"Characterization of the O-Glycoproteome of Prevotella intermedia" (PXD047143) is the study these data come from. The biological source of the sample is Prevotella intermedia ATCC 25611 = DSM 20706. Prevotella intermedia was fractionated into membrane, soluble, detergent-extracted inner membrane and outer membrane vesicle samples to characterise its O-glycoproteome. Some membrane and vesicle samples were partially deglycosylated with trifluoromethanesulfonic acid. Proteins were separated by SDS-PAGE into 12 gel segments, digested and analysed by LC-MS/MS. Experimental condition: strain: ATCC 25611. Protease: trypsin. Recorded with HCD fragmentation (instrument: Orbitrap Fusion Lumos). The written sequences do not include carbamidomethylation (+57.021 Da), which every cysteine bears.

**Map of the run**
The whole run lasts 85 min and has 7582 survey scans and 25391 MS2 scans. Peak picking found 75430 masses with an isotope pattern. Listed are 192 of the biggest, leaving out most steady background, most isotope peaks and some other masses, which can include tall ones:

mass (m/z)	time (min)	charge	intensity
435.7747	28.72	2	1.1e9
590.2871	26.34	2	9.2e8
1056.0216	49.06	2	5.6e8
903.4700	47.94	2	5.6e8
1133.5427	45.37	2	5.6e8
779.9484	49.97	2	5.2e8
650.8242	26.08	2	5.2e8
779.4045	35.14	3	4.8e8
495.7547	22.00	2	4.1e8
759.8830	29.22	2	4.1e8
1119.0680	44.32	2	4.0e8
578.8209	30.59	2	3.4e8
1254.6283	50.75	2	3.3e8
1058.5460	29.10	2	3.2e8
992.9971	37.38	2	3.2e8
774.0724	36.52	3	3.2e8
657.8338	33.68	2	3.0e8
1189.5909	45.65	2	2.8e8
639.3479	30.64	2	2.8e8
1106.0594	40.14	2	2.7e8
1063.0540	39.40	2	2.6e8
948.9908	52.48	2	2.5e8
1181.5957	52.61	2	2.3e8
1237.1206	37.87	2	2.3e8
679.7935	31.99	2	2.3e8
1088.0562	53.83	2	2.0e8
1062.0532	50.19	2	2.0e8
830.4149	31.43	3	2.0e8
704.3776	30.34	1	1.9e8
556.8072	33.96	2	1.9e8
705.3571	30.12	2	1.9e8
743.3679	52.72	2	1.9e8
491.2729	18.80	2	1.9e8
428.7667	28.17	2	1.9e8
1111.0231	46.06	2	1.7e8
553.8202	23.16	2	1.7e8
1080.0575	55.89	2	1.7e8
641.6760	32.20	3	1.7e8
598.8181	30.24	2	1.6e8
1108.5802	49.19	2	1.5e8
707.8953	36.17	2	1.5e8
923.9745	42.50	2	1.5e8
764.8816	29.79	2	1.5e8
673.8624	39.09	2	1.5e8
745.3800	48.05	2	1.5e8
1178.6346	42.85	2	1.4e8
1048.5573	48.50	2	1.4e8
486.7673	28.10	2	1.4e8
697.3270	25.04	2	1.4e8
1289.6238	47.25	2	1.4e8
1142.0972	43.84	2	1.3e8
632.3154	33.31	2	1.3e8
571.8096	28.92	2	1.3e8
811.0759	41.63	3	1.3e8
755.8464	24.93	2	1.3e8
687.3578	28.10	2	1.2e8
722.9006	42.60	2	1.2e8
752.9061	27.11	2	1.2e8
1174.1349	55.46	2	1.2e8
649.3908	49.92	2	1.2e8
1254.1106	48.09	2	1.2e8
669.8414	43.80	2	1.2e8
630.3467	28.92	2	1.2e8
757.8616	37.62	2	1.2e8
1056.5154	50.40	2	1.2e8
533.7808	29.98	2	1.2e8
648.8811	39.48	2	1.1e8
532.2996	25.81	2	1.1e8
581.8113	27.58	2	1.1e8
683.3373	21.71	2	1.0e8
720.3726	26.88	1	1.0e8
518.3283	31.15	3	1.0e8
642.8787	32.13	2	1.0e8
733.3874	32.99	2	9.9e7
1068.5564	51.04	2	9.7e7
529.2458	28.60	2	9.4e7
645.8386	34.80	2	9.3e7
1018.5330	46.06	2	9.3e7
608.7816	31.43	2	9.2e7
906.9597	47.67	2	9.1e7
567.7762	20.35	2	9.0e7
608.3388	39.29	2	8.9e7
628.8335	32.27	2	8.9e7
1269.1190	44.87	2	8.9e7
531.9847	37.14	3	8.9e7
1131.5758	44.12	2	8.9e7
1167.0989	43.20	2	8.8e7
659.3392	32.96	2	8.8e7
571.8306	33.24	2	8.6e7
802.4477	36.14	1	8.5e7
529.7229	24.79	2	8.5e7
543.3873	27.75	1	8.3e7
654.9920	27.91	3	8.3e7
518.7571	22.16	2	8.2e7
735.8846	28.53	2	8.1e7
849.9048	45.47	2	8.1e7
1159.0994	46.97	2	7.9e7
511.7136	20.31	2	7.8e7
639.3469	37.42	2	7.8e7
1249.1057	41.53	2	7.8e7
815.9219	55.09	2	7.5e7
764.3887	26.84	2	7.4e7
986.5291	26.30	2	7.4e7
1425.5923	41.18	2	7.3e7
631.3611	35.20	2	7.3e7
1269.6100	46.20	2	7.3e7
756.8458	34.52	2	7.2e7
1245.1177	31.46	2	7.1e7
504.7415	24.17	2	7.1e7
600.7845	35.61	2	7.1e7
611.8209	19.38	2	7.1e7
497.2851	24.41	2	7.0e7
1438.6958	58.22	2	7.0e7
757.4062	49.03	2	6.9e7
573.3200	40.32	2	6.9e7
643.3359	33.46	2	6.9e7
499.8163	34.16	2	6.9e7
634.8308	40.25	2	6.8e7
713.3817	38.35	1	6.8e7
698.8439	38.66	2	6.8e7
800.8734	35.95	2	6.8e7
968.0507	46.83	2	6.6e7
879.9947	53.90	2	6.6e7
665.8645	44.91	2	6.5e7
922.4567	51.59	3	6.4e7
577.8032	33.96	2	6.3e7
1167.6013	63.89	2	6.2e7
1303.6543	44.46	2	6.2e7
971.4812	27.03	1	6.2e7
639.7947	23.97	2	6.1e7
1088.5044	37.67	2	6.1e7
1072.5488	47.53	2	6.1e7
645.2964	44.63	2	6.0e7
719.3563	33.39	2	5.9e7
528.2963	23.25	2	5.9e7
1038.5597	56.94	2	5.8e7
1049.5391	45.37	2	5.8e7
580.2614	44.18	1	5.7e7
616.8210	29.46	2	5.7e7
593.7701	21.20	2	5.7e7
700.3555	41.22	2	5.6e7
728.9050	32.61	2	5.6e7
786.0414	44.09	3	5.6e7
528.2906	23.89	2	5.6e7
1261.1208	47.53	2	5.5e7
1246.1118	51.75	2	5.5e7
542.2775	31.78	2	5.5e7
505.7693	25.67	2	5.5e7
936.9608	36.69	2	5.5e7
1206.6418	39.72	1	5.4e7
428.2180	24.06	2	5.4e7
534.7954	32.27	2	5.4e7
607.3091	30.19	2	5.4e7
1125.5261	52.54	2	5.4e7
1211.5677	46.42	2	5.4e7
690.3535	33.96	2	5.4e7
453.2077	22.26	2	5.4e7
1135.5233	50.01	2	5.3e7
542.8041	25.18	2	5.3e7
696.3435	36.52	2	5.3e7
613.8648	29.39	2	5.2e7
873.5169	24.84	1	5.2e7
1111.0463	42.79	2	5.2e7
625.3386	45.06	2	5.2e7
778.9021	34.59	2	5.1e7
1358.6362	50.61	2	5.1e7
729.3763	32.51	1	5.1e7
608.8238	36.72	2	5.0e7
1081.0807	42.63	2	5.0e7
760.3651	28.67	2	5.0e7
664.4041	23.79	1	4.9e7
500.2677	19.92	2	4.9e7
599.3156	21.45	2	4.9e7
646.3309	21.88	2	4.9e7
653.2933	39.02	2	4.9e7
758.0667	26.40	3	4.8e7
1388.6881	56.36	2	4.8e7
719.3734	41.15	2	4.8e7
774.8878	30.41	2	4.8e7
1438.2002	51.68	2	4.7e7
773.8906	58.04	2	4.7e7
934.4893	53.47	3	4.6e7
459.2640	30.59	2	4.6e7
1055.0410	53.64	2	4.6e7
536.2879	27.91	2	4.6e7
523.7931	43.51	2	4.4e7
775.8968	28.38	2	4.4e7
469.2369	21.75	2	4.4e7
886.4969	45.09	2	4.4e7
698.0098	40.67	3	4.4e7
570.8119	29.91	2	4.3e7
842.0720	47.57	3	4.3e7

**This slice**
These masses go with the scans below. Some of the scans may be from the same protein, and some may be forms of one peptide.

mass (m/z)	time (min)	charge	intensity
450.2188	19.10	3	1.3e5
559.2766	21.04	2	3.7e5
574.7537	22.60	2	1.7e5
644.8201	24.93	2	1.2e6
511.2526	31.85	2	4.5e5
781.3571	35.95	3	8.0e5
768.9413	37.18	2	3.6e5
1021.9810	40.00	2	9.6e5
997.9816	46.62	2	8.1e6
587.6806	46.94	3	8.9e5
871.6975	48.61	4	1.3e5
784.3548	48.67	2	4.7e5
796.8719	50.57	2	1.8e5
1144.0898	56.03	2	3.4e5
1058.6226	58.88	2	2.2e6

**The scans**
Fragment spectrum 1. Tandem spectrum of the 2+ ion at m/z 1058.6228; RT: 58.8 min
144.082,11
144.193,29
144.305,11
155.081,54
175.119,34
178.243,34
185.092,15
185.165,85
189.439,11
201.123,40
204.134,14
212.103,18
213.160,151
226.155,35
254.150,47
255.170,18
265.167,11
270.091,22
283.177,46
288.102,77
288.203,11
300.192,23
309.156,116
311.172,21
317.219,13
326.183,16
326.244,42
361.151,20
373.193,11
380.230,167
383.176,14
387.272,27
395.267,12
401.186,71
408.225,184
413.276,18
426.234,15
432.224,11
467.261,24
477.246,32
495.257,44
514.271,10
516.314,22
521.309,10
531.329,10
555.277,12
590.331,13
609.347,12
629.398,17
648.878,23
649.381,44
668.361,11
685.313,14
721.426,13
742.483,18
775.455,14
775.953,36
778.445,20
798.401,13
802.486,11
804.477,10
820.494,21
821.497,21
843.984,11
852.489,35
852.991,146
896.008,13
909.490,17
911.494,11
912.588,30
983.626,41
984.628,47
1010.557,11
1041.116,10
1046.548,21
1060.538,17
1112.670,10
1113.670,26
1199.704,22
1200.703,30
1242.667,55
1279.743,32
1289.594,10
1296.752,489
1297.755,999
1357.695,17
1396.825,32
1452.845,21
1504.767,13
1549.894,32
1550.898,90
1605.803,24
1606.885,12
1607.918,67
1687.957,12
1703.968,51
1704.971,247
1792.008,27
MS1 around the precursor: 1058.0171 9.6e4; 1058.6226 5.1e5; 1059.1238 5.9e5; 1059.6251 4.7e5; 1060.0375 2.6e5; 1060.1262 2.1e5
Shortlist: {"IVLSPGPGVPSEAGLLLEVIR": 0.99}
From: Aminodeoxychorismate/anthranilate synthase component II (CTI16_03355, A0AAJ3RNT2)
Peak labels:
175.119  y1+
185.165  a2+
212.103  GPG internal
213.160  b2+
254.150  PGV internal
288.203  y2+
300.192  VLS internal
309.156  PGPG internal
311.172  GPGV internal
326.244  b3+
387.272  y3+
395.267  b4-H2O+
408.225  PGPGV internal
413.276  b4+
516.314  y4+
555.277  PSEAGL internal
629.398  y5+
648.878  y12++
721.426  b8+
742.483  y6+
775.455  y15++
802.486  b9-H2O+
820.494  b9+
821.497  b9+ 13C
852.489  y17++
896.008  y18++
912.588  y8+
983.626  y9+
984.628  y9+ 13C
1112.670  y10+
1199.704  y11+
1200.703  y11+ 13C
1296.752  y12+
1452.845  y14+
1549.894  y15+
1703.968  y17+

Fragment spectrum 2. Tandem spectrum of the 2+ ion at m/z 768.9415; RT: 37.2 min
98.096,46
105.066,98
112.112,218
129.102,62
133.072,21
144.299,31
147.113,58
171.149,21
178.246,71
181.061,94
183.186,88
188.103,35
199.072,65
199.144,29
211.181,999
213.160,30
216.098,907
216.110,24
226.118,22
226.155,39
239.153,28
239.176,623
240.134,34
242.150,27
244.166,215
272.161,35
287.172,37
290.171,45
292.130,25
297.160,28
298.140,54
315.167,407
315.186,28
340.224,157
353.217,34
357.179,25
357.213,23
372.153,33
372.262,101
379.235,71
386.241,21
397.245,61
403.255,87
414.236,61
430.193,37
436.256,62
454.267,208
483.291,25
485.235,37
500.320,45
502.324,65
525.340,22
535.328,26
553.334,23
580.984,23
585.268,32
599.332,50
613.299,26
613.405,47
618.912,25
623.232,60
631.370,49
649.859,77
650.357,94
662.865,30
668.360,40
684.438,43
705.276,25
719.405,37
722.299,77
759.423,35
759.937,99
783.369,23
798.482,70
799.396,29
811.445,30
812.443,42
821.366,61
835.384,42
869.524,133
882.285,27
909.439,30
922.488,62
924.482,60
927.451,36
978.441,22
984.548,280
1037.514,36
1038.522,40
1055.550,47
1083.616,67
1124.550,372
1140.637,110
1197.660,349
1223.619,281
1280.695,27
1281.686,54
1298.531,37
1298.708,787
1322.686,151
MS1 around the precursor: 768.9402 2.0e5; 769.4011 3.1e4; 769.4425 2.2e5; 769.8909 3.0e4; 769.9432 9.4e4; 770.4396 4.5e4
Shortlist: no peptide assigned

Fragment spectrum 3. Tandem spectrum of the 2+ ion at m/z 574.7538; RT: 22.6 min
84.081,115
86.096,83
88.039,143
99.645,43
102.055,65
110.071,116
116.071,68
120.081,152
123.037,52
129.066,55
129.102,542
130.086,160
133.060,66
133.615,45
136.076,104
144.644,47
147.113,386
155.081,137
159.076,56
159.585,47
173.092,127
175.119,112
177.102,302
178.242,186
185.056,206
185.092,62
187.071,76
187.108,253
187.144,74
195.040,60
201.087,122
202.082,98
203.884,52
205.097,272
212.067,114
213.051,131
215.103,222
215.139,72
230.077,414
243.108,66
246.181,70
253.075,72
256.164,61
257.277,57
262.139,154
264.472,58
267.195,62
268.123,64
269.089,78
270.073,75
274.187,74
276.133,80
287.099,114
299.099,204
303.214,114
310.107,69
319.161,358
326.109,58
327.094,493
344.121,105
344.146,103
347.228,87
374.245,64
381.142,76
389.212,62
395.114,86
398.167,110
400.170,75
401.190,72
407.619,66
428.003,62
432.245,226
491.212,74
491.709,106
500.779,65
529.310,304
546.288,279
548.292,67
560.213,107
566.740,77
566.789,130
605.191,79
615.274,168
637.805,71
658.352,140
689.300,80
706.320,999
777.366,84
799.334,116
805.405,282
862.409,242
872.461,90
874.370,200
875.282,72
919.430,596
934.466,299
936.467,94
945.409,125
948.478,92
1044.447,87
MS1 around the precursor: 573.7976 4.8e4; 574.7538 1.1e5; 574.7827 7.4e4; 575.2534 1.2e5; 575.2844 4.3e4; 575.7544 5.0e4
Shortlist: {"DNGGVCNLGDK": 0.99}
From: GntR family transcriptional regulator (CTI16_01940, A0AAJ3RJ95)
Peak labels:
84.081  K-NH3 immonium
86.096  L/I immonium
88.039  a1+
129.102  y1-H2O+
130.086  y1-NH3+
147.113  y1+
202.082  a2+
212.067  b2-H2O+
213.051  b2-NH3+
230.077  b2+
262.139  y2+
269.089  b3-H2O+
270.073  b3-NH3+
287.099  b3+
319.161  y3+
326.109  b4-H2O+
327.094  b4-NH3+
344.121  b4+
432.245  y4+
546.288  y5+
689.300  y6-NH3+
706.320  y6+
862.409  y8+
919.430  y9+

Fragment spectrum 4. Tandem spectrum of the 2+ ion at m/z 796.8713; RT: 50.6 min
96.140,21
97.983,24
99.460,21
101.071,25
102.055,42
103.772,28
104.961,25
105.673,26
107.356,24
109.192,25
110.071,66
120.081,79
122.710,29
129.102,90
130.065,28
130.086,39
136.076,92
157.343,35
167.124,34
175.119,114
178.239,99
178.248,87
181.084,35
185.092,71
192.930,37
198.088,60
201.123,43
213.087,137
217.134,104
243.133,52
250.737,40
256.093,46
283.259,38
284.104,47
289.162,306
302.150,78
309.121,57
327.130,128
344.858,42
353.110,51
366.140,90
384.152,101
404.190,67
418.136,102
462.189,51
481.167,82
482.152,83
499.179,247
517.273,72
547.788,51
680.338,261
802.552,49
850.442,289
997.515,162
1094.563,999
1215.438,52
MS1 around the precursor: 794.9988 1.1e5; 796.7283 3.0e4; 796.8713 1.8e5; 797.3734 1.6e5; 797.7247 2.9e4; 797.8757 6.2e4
Shortlist: {"(+26.02)-EGNGDPFGLYLDGGR": 0.85}
From: GntR family transcriptional regulator (CTI16_01940, A0AAJ3RJ95)
Peak labels:
102.055  E immonium
120.081  F immonium
136.076  Y immonium
175.119  y1+
185.092  a2+
213.087  b2+
289.162  y3+
302.150  PFG internal
309.121  b3-H2O+
327.130  b3+
366.140  b4-H2O+
384.152  b4+
404.190  y4+
481.167  b5-H2O+
482.152  b5-NH3+
499.179  b5+
517.273  y5+
547.788  y10++
680.338  y6+
850.442  y8+
997.515  y9+
1094.563  y10+

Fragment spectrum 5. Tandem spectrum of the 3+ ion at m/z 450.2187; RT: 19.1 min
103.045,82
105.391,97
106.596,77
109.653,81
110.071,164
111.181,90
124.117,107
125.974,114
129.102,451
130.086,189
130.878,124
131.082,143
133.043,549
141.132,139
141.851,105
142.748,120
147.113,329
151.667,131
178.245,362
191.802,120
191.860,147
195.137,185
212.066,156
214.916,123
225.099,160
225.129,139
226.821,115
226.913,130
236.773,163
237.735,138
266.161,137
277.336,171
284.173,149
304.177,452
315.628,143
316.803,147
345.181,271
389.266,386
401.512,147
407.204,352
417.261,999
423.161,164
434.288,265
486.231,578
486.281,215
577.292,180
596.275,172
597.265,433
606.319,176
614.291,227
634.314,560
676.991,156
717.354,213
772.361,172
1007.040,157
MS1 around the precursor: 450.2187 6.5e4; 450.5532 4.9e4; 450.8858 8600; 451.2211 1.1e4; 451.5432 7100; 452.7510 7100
Shortlist: {"RFICGTQDSHK": 0.99}
From: 2-amino-3-ketobutyrate coenzyme A ligase (kbl, A0A2G9II59)
Peak labels:
110.071  H immonium
129.102  y1-H2O+
130.086  y1-NH3+
133.043  C(cam) immonium
147.113  y1+
225.099  SH internal
266.161  y2-H2O+
284.173  y2+
304.177  b2+
389.266  a3+
417.261  b3+
486.231  y4+
577.292  b4+
596.275  y5-H2O+
597.265  y5-NH3+
606.319  a5+
614.291  y5+
634.314  b5+
717.354  b6-H2O+
772.361  y7+

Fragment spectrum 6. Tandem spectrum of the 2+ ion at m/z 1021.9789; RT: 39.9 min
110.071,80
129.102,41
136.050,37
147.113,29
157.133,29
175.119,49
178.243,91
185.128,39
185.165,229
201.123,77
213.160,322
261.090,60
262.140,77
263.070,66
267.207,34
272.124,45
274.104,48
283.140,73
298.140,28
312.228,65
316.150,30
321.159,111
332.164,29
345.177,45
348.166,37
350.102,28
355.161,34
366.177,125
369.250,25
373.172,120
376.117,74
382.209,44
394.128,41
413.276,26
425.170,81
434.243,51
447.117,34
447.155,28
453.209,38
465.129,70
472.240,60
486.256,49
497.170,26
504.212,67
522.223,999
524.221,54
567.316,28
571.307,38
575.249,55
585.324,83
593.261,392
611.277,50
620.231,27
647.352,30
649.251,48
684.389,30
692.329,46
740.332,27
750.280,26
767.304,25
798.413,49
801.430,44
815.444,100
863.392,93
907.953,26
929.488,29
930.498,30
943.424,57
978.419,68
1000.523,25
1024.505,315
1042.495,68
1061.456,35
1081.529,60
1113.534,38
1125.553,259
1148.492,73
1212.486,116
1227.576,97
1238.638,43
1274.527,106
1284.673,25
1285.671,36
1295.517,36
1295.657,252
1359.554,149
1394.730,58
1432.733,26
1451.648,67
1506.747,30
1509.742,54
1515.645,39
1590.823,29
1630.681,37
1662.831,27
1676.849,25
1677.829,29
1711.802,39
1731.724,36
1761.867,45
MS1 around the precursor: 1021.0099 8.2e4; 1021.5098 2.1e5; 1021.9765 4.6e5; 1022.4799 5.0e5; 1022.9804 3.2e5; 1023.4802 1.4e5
Shortlist: {"IVVTDGVFSM(+15.99)DGNVAPM(+31.99)DK": 0.90}
From: 2-amino-3-ketobutyrate coenzyme A ligase (kbl, A0A2G9II59)
Peak labels:
129.102  y1-H2O+
147.113  y1+
185.165  a2+
201.123  VT internal
213.160  b2+
261.090  PM(+31.99) internal
262.140  y2+
263.070  M(+15.99)D internal
272.124  DGV internal
274.104  TDG internal
298.140  VTD-H2O internal
312.228  b3+
316.150  VTD internal
350.102  SM(+15.99)D internal
373.172  VTDG internal
376.117  PM(+31.99)D internal
382.209  NVAP internal
413.276  b4+
425.170  y3+
447.155  APM(+31.99)D internal
497.170  FSM(+15.99)D internal
504.212  y4-H2O+
522.223  y4+
567.316  b6-H2O+
575.249  y5-H2O+
585.324  b6+
593.261  y5+
684.389  b7+
692.329  y6+
863.392  y8+
978.419  y9+
1061.456  y10-CH4SO+
1148.492  y11-CH4SO+
1212.486  y11+
1359.554  y12+
1451.648  y14-CH4SO+
1515.645  y14+
1630.681  y15+
1731.724  y16+

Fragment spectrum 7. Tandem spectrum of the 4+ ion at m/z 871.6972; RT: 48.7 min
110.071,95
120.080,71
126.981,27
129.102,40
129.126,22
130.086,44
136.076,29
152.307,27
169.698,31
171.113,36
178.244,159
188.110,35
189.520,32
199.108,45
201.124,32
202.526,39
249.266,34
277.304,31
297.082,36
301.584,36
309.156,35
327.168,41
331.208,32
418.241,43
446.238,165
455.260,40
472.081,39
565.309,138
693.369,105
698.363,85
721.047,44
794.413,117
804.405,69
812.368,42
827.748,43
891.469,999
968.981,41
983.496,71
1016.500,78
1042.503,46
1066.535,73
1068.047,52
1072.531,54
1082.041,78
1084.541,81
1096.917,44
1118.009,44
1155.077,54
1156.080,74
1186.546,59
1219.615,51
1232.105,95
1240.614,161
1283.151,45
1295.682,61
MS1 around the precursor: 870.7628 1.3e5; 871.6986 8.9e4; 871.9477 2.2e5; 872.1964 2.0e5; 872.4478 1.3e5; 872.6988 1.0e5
Shortlist: {"LSNVFHGVETPINVDTHTSLFNGLPTQFSVGR": 0.90}
From: Aminodeoxychorismate/anthranilate synthase component II (CTI16_03355, A0AAJ3RNT2)
Peak labels:
110.071  H immonium
120.080  F immonium
171.113  GL internal
199.108  TP internal
201.124  b2+
309.156  PTQ-H2O internal
327.168  PTQ internal
331.208  y3+
418.241  y4+
446.238  y8++
565.309  y5+
693.369  y6+
698.363  b6+
794.413  y7+
891.469  y8+
983.496  b9+
1016.500  b19-NH3++
1066.535  b10-H2O+
1084.541  b10+
1155.077  b21++
1232.105  b23-NH3++
1240.614  b23++

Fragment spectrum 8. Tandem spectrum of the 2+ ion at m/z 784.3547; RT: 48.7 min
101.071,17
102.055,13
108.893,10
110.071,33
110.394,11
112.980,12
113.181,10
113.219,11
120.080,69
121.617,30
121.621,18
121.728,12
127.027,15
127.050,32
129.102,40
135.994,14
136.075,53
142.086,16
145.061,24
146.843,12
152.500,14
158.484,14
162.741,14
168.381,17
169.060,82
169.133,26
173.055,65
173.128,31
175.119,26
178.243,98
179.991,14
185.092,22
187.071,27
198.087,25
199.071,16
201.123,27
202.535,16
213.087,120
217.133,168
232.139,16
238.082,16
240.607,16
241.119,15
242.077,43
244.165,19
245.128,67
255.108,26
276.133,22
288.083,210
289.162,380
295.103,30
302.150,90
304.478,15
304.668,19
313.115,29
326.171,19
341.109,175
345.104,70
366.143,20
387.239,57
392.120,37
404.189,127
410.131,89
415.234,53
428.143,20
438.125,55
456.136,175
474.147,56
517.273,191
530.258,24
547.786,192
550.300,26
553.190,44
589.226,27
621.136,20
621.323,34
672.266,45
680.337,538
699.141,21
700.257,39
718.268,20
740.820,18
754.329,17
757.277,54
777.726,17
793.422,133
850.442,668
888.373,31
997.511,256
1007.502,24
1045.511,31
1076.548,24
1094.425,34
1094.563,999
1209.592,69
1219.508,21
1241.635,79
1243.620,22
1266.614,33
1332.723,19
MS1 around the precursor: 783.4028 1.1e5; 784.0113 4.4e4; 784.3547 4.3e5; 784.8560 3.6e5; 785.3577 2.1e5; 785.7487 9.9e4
Against scan 4, this peptide measures about 25.03 Da lighter. The peaks in common include scan 4's y3+, y4+, y5+, y6+, y8+, y9+, y10+ and y10++. Shifted by that mass: scan 4's b5+ to 474.147.
Shortlist: {"EGN(+0.98)GDPFGLYLDGGR": 0.99}
From: GntR family transcriptional regulator (CTI16_01940, A0AAJ3RJ95)
Peak labels:
102.055  a1+
120.080  F immonium
136.075  Y immonium
145.061  GN(+0.98)-CO internal
169.060  b2-H2O+
173.055  GN(+0.98) internal
175.119  y1+
185.092  DP-CO internal
187.071  b2+
213.087  DP internal
217.133  PF-CO internal
232.139  y2+
245.128  PF internal
288.083  N(+0.98)GD internal
289.162  y3+
302.150  PFG internal
341.109  b4-H2O+
345.104  GN(+0.98)GD internal
404.189  y4+
415.234  PFGL internal
456.136  b5-H2O+
474.147  b5+
517.273  y5+
547.786  y10++
553.190  b6-H2O+
680.337  y6+
700.257  b7-H2O+
718.268  b7+
757.277  b8-H2O+
793.422  y7+
850.442  y8+
888.373  b9+
997.511  y9+
1076.548  y10-H2O+
1094.563  y10+
1209.592  y11+
1266.614  y12+

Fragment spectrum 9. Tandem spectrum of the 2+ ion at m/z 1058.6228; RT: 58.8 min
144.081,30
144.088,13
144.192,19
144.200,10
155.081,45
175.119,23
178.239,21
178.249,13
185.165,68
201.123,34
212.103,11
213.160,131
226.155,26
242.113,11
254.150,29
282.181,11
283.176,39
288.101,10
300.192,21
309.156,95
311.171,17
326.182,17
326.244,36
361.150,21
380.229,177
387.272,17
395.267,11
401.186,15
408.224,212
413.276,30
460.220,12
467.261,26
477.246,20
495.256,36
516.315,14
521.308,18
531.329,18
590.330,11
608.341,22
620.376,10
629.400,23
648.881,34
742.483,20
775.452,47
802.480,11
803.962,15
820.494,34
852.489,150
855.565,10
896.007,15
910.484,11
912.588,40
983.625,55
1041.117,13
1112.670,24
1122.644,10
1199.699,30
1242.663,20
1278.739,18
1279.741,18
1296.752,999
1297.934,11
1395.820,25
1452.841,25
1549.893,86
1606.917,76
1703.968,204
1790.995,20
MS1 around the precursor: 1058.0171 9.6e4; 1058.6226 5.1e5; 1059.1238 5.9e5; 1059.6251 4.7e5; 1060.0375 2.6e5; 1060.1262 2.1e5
Same precursor as scan 1 and at about the same time. Recurring here: scan 1's y12+, y12++, y14+, y15+, y15++, y17+, y17++ and y18++.
Shortlist: {"IVLSPGPGVPSEAGLLLEVIR": 0.99}
From: Aminodeoxychorismate/anthranilate synthase component II (CTI16_03355, A0AAJ3RNT2)
Peak labels:
155.081  PG internal
175.119  y1+
185.165  a2+
201.123  LS internal
212.103  GPG internal
213.160  b2+
242.113  SPG internal
254.150  PGV internal
282.181  VLS-H2O internal
300.192  VLS internal
309.156  PGPG internal
311.171  GPGV internal
326.244  b3+
387.272  y3+
395.267  b4-H2O+
408.224  PGPGV internal
413.276  b4+
516.315  y4+
629.400  y5+
648.881  y12++
742.483  y6+
775.452  y15++
802.480  b9-H2O+
803.962  y16++
820.494  b9+
852.489  y17++
855.565  y7+
896.007  y18++
912.588  y8+
983.625  y9+
1112.670  y10+
1199.699  y11+
1278.739  y12-H2O+
1279.741  y12-H2O+ 13C
1296.752  y12+
1395.820  y13+
1452.841  y14+
1549.893  y15+
1606.917  y16+
1703.968  y17+
1790.995  y18+

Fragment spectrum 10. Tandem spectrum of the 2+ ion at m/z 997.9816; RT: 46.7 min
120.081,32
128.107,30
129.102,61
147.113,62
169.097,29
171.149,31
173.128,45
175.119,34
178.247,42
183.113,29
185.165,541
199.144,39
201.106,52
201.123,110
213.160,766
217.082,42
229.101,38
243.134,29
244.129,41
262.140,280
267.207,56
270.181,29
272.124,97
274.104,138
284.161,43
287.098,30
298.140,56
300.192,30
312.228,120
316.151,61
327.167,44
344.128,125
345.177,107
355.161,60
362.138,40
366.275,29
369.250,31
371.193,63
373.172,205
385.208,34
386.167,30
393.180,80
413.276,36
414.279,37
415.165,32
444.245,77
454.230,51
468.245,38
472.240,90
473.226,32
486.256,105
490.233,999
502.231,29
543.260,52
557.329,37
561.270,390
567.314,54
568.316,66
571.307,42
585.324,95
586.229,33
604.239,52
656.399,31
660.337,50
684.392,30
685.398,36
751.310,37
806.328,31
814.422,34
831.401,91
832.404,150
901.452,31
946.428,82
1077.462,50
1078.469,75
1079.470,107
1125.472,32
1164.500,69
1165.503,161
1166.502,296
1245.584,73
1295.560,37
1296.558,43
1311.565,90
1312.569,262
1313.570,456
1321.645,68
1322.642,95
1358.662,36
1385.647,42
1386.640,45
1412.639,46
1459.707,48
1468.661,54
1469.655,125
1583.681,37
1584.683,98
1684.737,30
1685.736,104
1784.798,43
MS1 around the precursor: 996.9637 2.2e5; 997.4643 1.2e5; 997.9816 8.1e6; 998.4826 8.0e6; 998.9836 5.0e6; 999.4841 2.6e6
Compared with scan 6, the neutral mass is about 47.99 Da lighter. Shared peaks include scan 6's b2+, b3+, b4+, b6+, b7+, y1+ and y2+. Moved by the same mass: scan 6's y11+ to 1164.500, y12+ to 1311.565.
Shortlist: {"IVVTDGVFSMDGNVAPMDK": 0.99}
From: 2-amino-3-ketobutyrate coenzyme A ligase (kbl, A0A2G9II59)
Peak labels:
120.081  F immonium
129.102  y1-H2O+
147.113  y1+
169.097  AP internal
171.149  VV-CO internal
173.128  VT-CO internal
183.113  VT-H2O internal
185.165  a2+
199.144  VV internal
201.106  PM-CO internal
201.123  VT internal
213.160  b2+
217.082  TD internal
229.101  PM internal
244.129  y2-H2O+
262.140  y2+
272.124  DGV internal
274.104  TDG internal
287.098  DGN internal
298.140  VTD-H2O internal
300.192  VVT internal
312.228  b3+
316.151  VTD internal
344.128  PMD internal
373.172  VTDG internal
386.167  DGNV internal
393.180  y3+
413.276  b4+
415.165  APMD internal
490.233  y4+
543.260  y5-H2O+
557.329  a6+
561.270  y5+
567.314  b6-H2O+
585.324  b6+
656.399  a7+
660.337  y6+
684.392  b7+
831.401  y8+
946.428  y9+
1077.462  y10+
1164.500  y11+
1311.565  y12+

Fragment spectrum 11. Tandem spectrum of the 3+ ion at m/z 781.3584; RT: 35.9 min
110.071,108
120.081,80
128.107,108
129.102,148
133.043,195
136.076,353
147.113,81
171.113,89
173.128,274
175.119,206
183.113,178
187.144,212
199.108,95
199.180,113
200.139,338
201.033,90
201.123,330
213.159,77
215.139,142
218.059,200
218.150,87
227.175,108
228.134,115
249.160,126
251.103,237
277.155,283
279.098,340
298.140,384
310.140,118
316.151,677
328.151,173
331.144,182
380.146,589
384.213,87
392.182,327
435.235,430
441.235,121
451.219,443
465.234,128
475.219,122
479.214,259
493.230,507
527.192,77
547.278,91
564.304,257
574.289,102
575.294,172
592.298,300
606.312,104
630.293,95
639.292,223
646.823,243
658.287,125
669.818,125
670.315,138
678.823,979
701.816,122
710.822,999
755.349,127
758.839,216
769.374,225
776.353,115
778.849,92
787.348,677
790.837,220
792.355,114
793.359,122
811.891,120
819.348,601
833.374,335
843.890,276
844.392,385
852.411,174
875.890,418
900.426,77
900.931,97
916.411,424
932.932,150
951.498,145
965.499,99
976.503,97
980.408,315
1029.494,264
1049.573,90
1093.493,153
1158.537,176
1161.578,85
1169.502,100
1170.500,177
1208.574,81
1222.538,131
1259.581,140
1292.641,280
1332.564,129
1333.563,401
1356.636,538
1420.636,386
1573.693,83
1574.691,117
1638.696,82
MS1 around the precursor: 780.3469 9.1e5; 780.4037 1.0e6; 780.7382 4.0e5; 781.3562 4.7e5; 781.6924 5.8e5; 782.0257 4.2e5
Shortlist: {"VTDYLIGCPTEIM(+15.99)GHGM(+15.99)PYR": 0.99}
From: Clostripain family protein (CTM59_06115, A0A2M8TNX4)
Peak labels:
110.071  H immonium
133.043  C(cam) immonium
136.076  Y immonium
173.128  a2+
175.119  y1+
183.113  b2-H2O+
201.123  b2+
298.140  b3-H2O+
310.140  PTE-H2O internal
316.151  b3+
328.151  PTE internal
331.144  IGC internal
380.146  TDY internal
392.182  DYL internal
435.235  y3+
441.235  PTEI internal
451.219  a4+
479.214  b4+
493.230  TDYL internal
564.304  a5+
574.289  b5-H2O+
575.294  y5-CH4SO+
592.298  b5+
639.292  y5+
678.823  y12-CH4SO++
701.816  y12-H2O++
710.822  y12++
758.839  y13-CH4SO++
769.374  y7-CH4SO+
776.353  y6+
787.348  y14-CH4SO++
790.837  y13++
819.348  y14++
833.374  y7+
843.890  y15-CH4SO++
844.392  y15-CH4SO++ 13C
875.890  y15++
916.411  y8-CH4SO+
980.408  y8+
1029.494  y9-CH4SO+
1093.493  y9+
1158.537  y10-CH4SO+
1222.538  y10+
1259.581  y11-CH4SO+
1356.636  y12-CH4SO+
1420.636  y12+
1573.693  y14-CH4SO+
1574.691  y14-CH4SO+ 13C

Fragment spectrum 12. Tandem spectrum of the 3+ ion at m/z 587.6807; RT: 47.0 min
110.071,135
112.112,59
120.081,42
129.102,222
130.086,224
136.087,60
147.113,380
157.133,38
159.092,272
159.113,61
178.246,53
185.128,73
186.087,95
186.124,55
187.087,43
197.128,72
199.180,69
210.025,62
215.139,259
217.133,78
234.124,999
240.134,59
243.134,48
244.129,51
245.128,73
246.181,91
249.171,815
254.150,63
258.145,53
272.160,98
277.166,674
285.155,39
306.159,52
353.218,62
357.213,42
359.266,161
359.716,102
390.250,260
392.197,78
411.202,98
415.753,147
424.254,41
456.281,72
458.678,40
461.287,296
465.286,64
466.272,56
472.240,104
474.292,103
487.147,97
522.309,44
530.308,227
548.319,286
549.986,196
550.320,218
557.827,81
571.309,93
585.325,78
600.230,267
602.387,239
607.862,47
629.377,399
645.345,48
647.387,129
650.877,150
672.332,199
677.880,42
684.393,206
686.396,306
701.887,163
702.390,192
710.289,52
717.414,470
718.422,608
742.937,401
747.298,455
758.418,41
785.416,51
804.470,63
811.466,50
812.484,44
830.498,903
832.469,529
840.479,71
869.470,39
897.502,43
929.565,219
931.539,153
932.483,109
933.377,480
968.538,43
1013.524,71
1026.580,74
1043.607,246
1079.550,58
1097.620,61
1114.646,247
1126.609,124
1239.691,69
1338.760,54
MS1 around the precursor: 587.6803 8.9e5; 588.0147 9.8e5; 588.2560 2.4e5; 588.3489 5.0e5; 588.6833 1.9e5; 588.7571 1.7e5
Shortlist: {"KYNKIANIISLQIDK": 0.90}
From: Restriction endonuclease subunit S (CUB97_11435, A0A2M8M433)
Peak labels:
129.102  y1-H2O+
130.086  y1-NH3+
147.113  y1+
244.129  y2-H2O+
357.213  y3-H2O+
359.716  b6++
456.281  y8-H2O++
465.286  y8++
522.309  y9++
557.827  y10++
629.377  b5-H2O+
647.387  b5+
718.422  b6+
804.470  a7+
832.469  b7+
929.565  y8+
1026.580  y9-NH3+
1043.607  y9+
1097.620  y10-NH3+
1114.646  y10+

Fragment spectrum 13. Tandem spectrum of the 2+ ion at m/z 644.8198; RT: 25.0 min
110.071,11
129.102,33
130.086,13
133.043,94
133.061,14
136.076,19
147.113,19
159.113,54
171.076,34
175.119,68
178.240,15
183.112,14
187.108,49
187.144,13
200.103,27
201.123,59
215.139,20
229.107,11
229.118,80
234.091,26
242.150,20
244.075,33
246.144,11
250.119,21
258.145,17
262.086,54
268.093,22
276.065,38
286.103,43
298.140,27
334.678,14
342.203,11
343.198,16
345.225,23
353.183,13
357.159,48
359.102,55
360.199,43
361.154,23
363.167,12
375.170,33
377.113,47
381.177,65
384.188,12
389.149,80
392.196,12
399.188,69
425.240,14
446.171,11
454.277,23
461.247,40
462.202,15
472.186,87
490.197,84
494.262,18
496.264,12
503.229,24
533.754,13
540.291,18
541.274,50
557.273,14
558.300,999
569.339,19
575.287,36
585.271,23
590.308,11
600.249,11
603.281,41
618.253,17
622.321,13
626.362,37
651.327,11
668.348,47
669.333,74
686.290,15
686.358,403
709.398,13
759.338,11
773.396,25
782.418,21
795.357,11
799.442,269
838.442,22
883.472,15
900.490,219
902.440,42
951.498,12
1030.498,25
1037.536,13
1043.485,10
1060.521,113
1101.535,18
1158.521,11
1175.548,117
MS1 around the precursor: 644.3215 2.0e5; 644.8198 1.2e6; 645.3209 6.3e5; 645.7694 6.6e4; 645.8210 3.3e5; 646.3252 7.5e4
Shortlist: {"IDCTLQPTGQR": 0.99}
From: GntR family transcriptional regulator (CTI16_01940, A0AAJ3RJ95)
Peak labels:
133.043  C(cam) immonium
175.119  y1+
187.144  TL-CO internal
201.123  a2+
215.139  TL internal
229.118  b2+
234.091  CT-CO internal
242.150  LQ internal
244.075  CT-H2O internal
262.086  CT internal
276.065  DC internal
334.678  y6-H2O++
343.198  TLQ internal
357.159  CTL-H2O internal
359.102  DCT-H2O internal
360.199  y3+
361.154  a3+
375.170  CTL internal
377.113  DCT internal
384.188  QPTG internal
389.149  b3+
461.247  y4+
462.202  a4+
472.186  b4-H2O+
490.197  b4+
503.229  CTLQ internal
540.291  y5-H2O+
541.274  y5-NH3+
558.300  y5+
575.287  a5+
585.271  b5-H2O+
603.281  b5+
668.348  y6-H2O+
669.333  y6-NH3+
686.358  y6+
782.418  y7-NH3+
799.442  y7+
900.490  y8+
1043.485  y9-NH3+
1060.521  y9+
1158.521  y10-NH3+
1175.548  y10+

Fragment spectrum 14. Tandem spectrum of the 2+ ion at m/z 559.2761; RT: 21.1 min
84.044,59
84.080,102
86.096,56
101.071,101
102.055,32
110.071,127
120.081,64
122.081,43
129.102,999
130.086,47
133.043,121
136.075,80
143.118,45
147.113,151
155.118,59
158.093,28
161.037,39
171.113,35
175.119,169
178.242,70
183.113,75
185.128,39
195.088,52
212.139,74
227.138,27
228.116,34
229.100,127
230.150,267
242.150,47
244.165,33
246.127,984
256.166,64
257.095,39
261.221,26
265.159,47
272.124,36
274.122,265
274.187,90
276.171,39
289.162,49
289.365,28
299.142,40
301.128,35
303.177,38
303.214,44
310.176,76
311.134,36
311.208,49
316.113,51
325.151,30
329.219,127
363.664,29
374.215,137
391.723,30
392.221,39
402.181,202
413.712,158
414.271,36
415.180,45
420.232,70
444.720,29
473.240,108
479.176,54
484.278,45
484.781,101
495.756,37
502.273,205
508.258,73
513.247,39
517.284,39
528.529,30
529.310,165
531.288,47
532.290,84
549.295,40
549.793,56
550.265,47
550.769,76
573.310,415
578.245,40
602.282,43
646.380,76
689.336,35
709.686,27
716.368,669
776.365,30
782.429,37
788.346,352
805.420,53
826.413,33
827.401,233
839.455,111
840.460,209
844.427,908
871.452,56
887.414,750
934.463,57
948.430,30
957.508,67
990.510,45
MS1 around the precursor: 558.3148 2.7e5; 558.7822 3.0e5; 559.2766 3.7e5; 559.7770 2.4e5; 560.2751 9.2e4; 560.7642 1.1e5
Shortlist: {"CLQE(+14.02)AQAQR": 0.90}
From: 2-amino-3-ketobutyrate coenzyme A ligase (kbl, A0A2G9II59)
Peak labels:
84.044  Q-NH3 immonium
86.096  L/I immonium
101.071  Q immonium
133.043  a1+
158.093  y1-NH3+
175.119  y1+
242.150  LQ internal
246.127  a2+
272.124  QE(+14.02) internal
274.122  b2+
303.177  y2+
374.215  y3+
402.181  b3+
413.712  y7-H2O++
502.273  y4+
550.265  parent-H2O++
573.310  y5+
716.368  y6+
826.413  y7-H2O+
827.401  y7-NH3+
844.427  y7+
957.508  y8+

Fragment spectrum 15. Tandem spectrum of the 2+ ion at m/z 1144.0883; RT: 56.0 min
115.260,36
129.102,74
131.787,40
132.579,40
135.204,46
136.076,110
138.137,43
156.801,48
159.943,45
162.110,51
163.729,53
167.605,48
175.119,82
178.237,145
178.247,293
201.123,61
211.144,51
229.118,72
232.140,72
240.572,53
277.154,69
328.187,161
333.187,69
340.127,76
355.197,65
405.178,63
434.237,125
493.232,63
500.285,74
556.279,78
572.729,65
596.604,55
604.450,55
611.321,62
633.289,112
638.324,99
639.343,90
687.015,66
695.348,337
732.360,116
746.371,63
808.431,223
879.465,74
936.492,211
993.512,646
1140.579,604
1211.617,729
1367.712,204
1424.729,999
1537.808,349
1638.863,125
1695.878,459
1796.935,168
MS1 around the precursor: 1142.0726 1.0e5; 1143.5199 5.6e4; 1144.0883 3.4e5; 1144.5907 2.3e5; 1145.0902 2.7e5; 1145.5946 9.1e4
Shortlist: {"VDIYTGTLGK(+27.99)AFGGALGGFTTGR": 0.90}
From: 2-amino-3-ketobutyrate coenzyme A ligase (kbl, A0A2G9II59)
Peak labels:
136.076  Y immonium
175.119  y1+
201.123  DI-CO internal
229.118  DI internal
232.140  y2+
277.154  IY internal
328.187  b3+
333.187  y3+
434.237  y4+
493.232  DIYT internal
638.324  y6+
695.348  y7+
732.360  b7-H2O+
808.431  y8+
879.465  y9+
936.492  y10+
993.512  y11+
1140.579  y12+
1211.617  y13+
1367.712  y14+
1424.729  y15+
1537.808  y16+
1638.863  y17+
1695.878  y18+
1796.935  y19+

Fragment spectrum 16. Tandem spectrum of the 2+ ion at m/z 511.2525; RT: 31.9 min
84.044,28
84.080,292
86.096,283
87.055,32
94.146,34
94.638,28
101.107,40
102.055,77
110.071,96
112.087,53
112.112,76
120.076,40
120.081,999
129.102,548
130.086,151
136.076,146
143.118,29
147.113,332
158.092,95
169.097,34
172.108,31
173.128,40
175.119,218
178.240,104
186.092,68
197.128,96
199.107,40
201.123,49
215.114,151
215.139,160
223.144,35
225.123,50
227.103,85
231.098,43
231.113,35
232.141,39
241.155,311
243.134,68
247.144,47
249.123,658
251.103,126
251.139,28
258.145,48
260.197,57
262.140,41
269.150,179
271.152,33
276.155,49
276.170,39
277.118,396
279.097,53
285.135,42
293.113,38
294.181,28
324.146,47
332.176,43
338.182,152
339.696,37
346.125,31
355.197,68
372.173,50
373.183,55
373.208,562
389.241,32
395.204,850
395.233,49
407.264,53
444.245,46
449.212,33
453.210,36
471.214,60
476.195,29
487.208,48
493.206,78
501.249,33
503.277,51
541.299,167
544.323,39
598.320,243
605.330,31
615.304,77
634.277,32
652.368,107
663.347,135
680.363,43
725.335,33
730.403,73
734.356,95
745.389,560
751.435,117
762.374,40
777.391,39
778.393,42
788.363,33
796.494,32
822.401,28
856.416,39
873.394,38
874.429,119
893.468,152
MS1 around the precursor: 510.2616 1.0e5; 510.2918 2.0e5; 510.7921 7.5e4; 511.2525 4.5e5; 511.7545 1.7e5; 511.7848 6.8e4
Shortlist: {"FEFGPAPEK": 0.99}
From: ADP-ribosylglycohydrolase (CTI16_08285, A0A1P8JJ36)
Peak labels:
84.044  E-H2O immonium
84.080  K-NH3 immonium
101.107  K immonium
102.055  E immonium
120.081  F immonium
129.102  y1-H2O+
130.086  y1-NH3+
147.113  y1+
249.123  a2+
258.145  y2-H2O+
271.152  y5++
276.155  y2+
277.118  b2+
355.197  y3-H2O+
373.208  y3+
444.245  y4+
541.299  y5+
598.320  y6+
745.389  y7+
856.416  y8-H2O+
874.429  y8+

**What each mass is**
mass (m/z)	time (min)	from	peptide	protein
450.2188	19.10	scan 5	RFICGTQDSHK	kbl
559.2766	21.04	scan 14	CLQE(+14.02)AQAQR	kbl
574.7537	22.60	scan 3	DNGGVCNLGDK	GntR family transcriptional regulator (A0AAJ3RJ95)
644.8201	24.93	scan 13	IDCTLQPTGQR	GntR family transcriptional regulator (A0AAJ3RJ95)
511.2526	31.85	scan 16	FEFGPAPEK	ADP-ribosylglycohydrolase (A0A1P8JJ36)
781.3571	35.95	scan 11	VTDYLIGCPTEIM(+15.99)GHGM(+15.99)PYR	Clostripain family protein (A0A2M8TNX4)
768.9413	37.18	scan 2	not assigned	-
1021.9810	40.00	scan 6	IVVTDGVFSM(+15.99)DGNVAPM(+31.99)DK	kbl
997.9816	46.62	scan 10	IVVTDGVFSMDGNVAPMDK	kbl
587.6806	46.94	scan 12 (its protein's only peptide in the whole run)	KYNKIANIISLQIDK	Restriction endonuclease subunit S (A0A2M8M433) (rests on one peptide)
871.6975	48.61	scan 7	LSNVFHGVETPINVDTHTSLFNGLPTQFSVGR	Aminodeoxychorismate/anthranilate synthase component II (A0AAJ3RNT2)
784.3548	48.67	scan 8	EGN(+0.98)GDPFGLYLDGGR	GntR family transcriptional regulator (A0AAJ3RJ95)
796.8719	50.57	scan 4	(+26.02)-EGNGDPFGLYLDGGR	GntR family transcriptional regulator (A0AAJ3RJ95)
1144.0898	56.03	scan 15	VDIYTGTLGK(+27.99)AFGGALGGFTTGR	kbl
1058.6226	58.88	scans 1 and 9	IVLSPGPGVPSEAGLLLEVIR	Aminodeoxychorismate/anthranilate synthase component II (A0AAJ3RNT2)

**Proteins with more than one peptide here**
- Scans 1, 7 and 9: 2 peptides of Aminodeoxychorismate/anthranilate synthase component II (CTI16_03355, A0AAJ3RNT2). These scans cover residues 49-69 and 98-129 of its 190 residues.
- Scans 3, 4, 8 and 13: 3 peptides of GntR family transcriptional regulator (CTI16_01940, A0AAJ3RJ95). These scans cover residues 21-35, 210-220 and 235-245 of its 285 residues.
- Scans 5, 6, 10, 14 and 15: 4 peptides of 2-amino-3-ketobutyrate coenzyme A ligase (kbl, A0A2G9II59). These scans cover residues 79-89, 163-171, 174-192 and 232-254 of its 395 residues.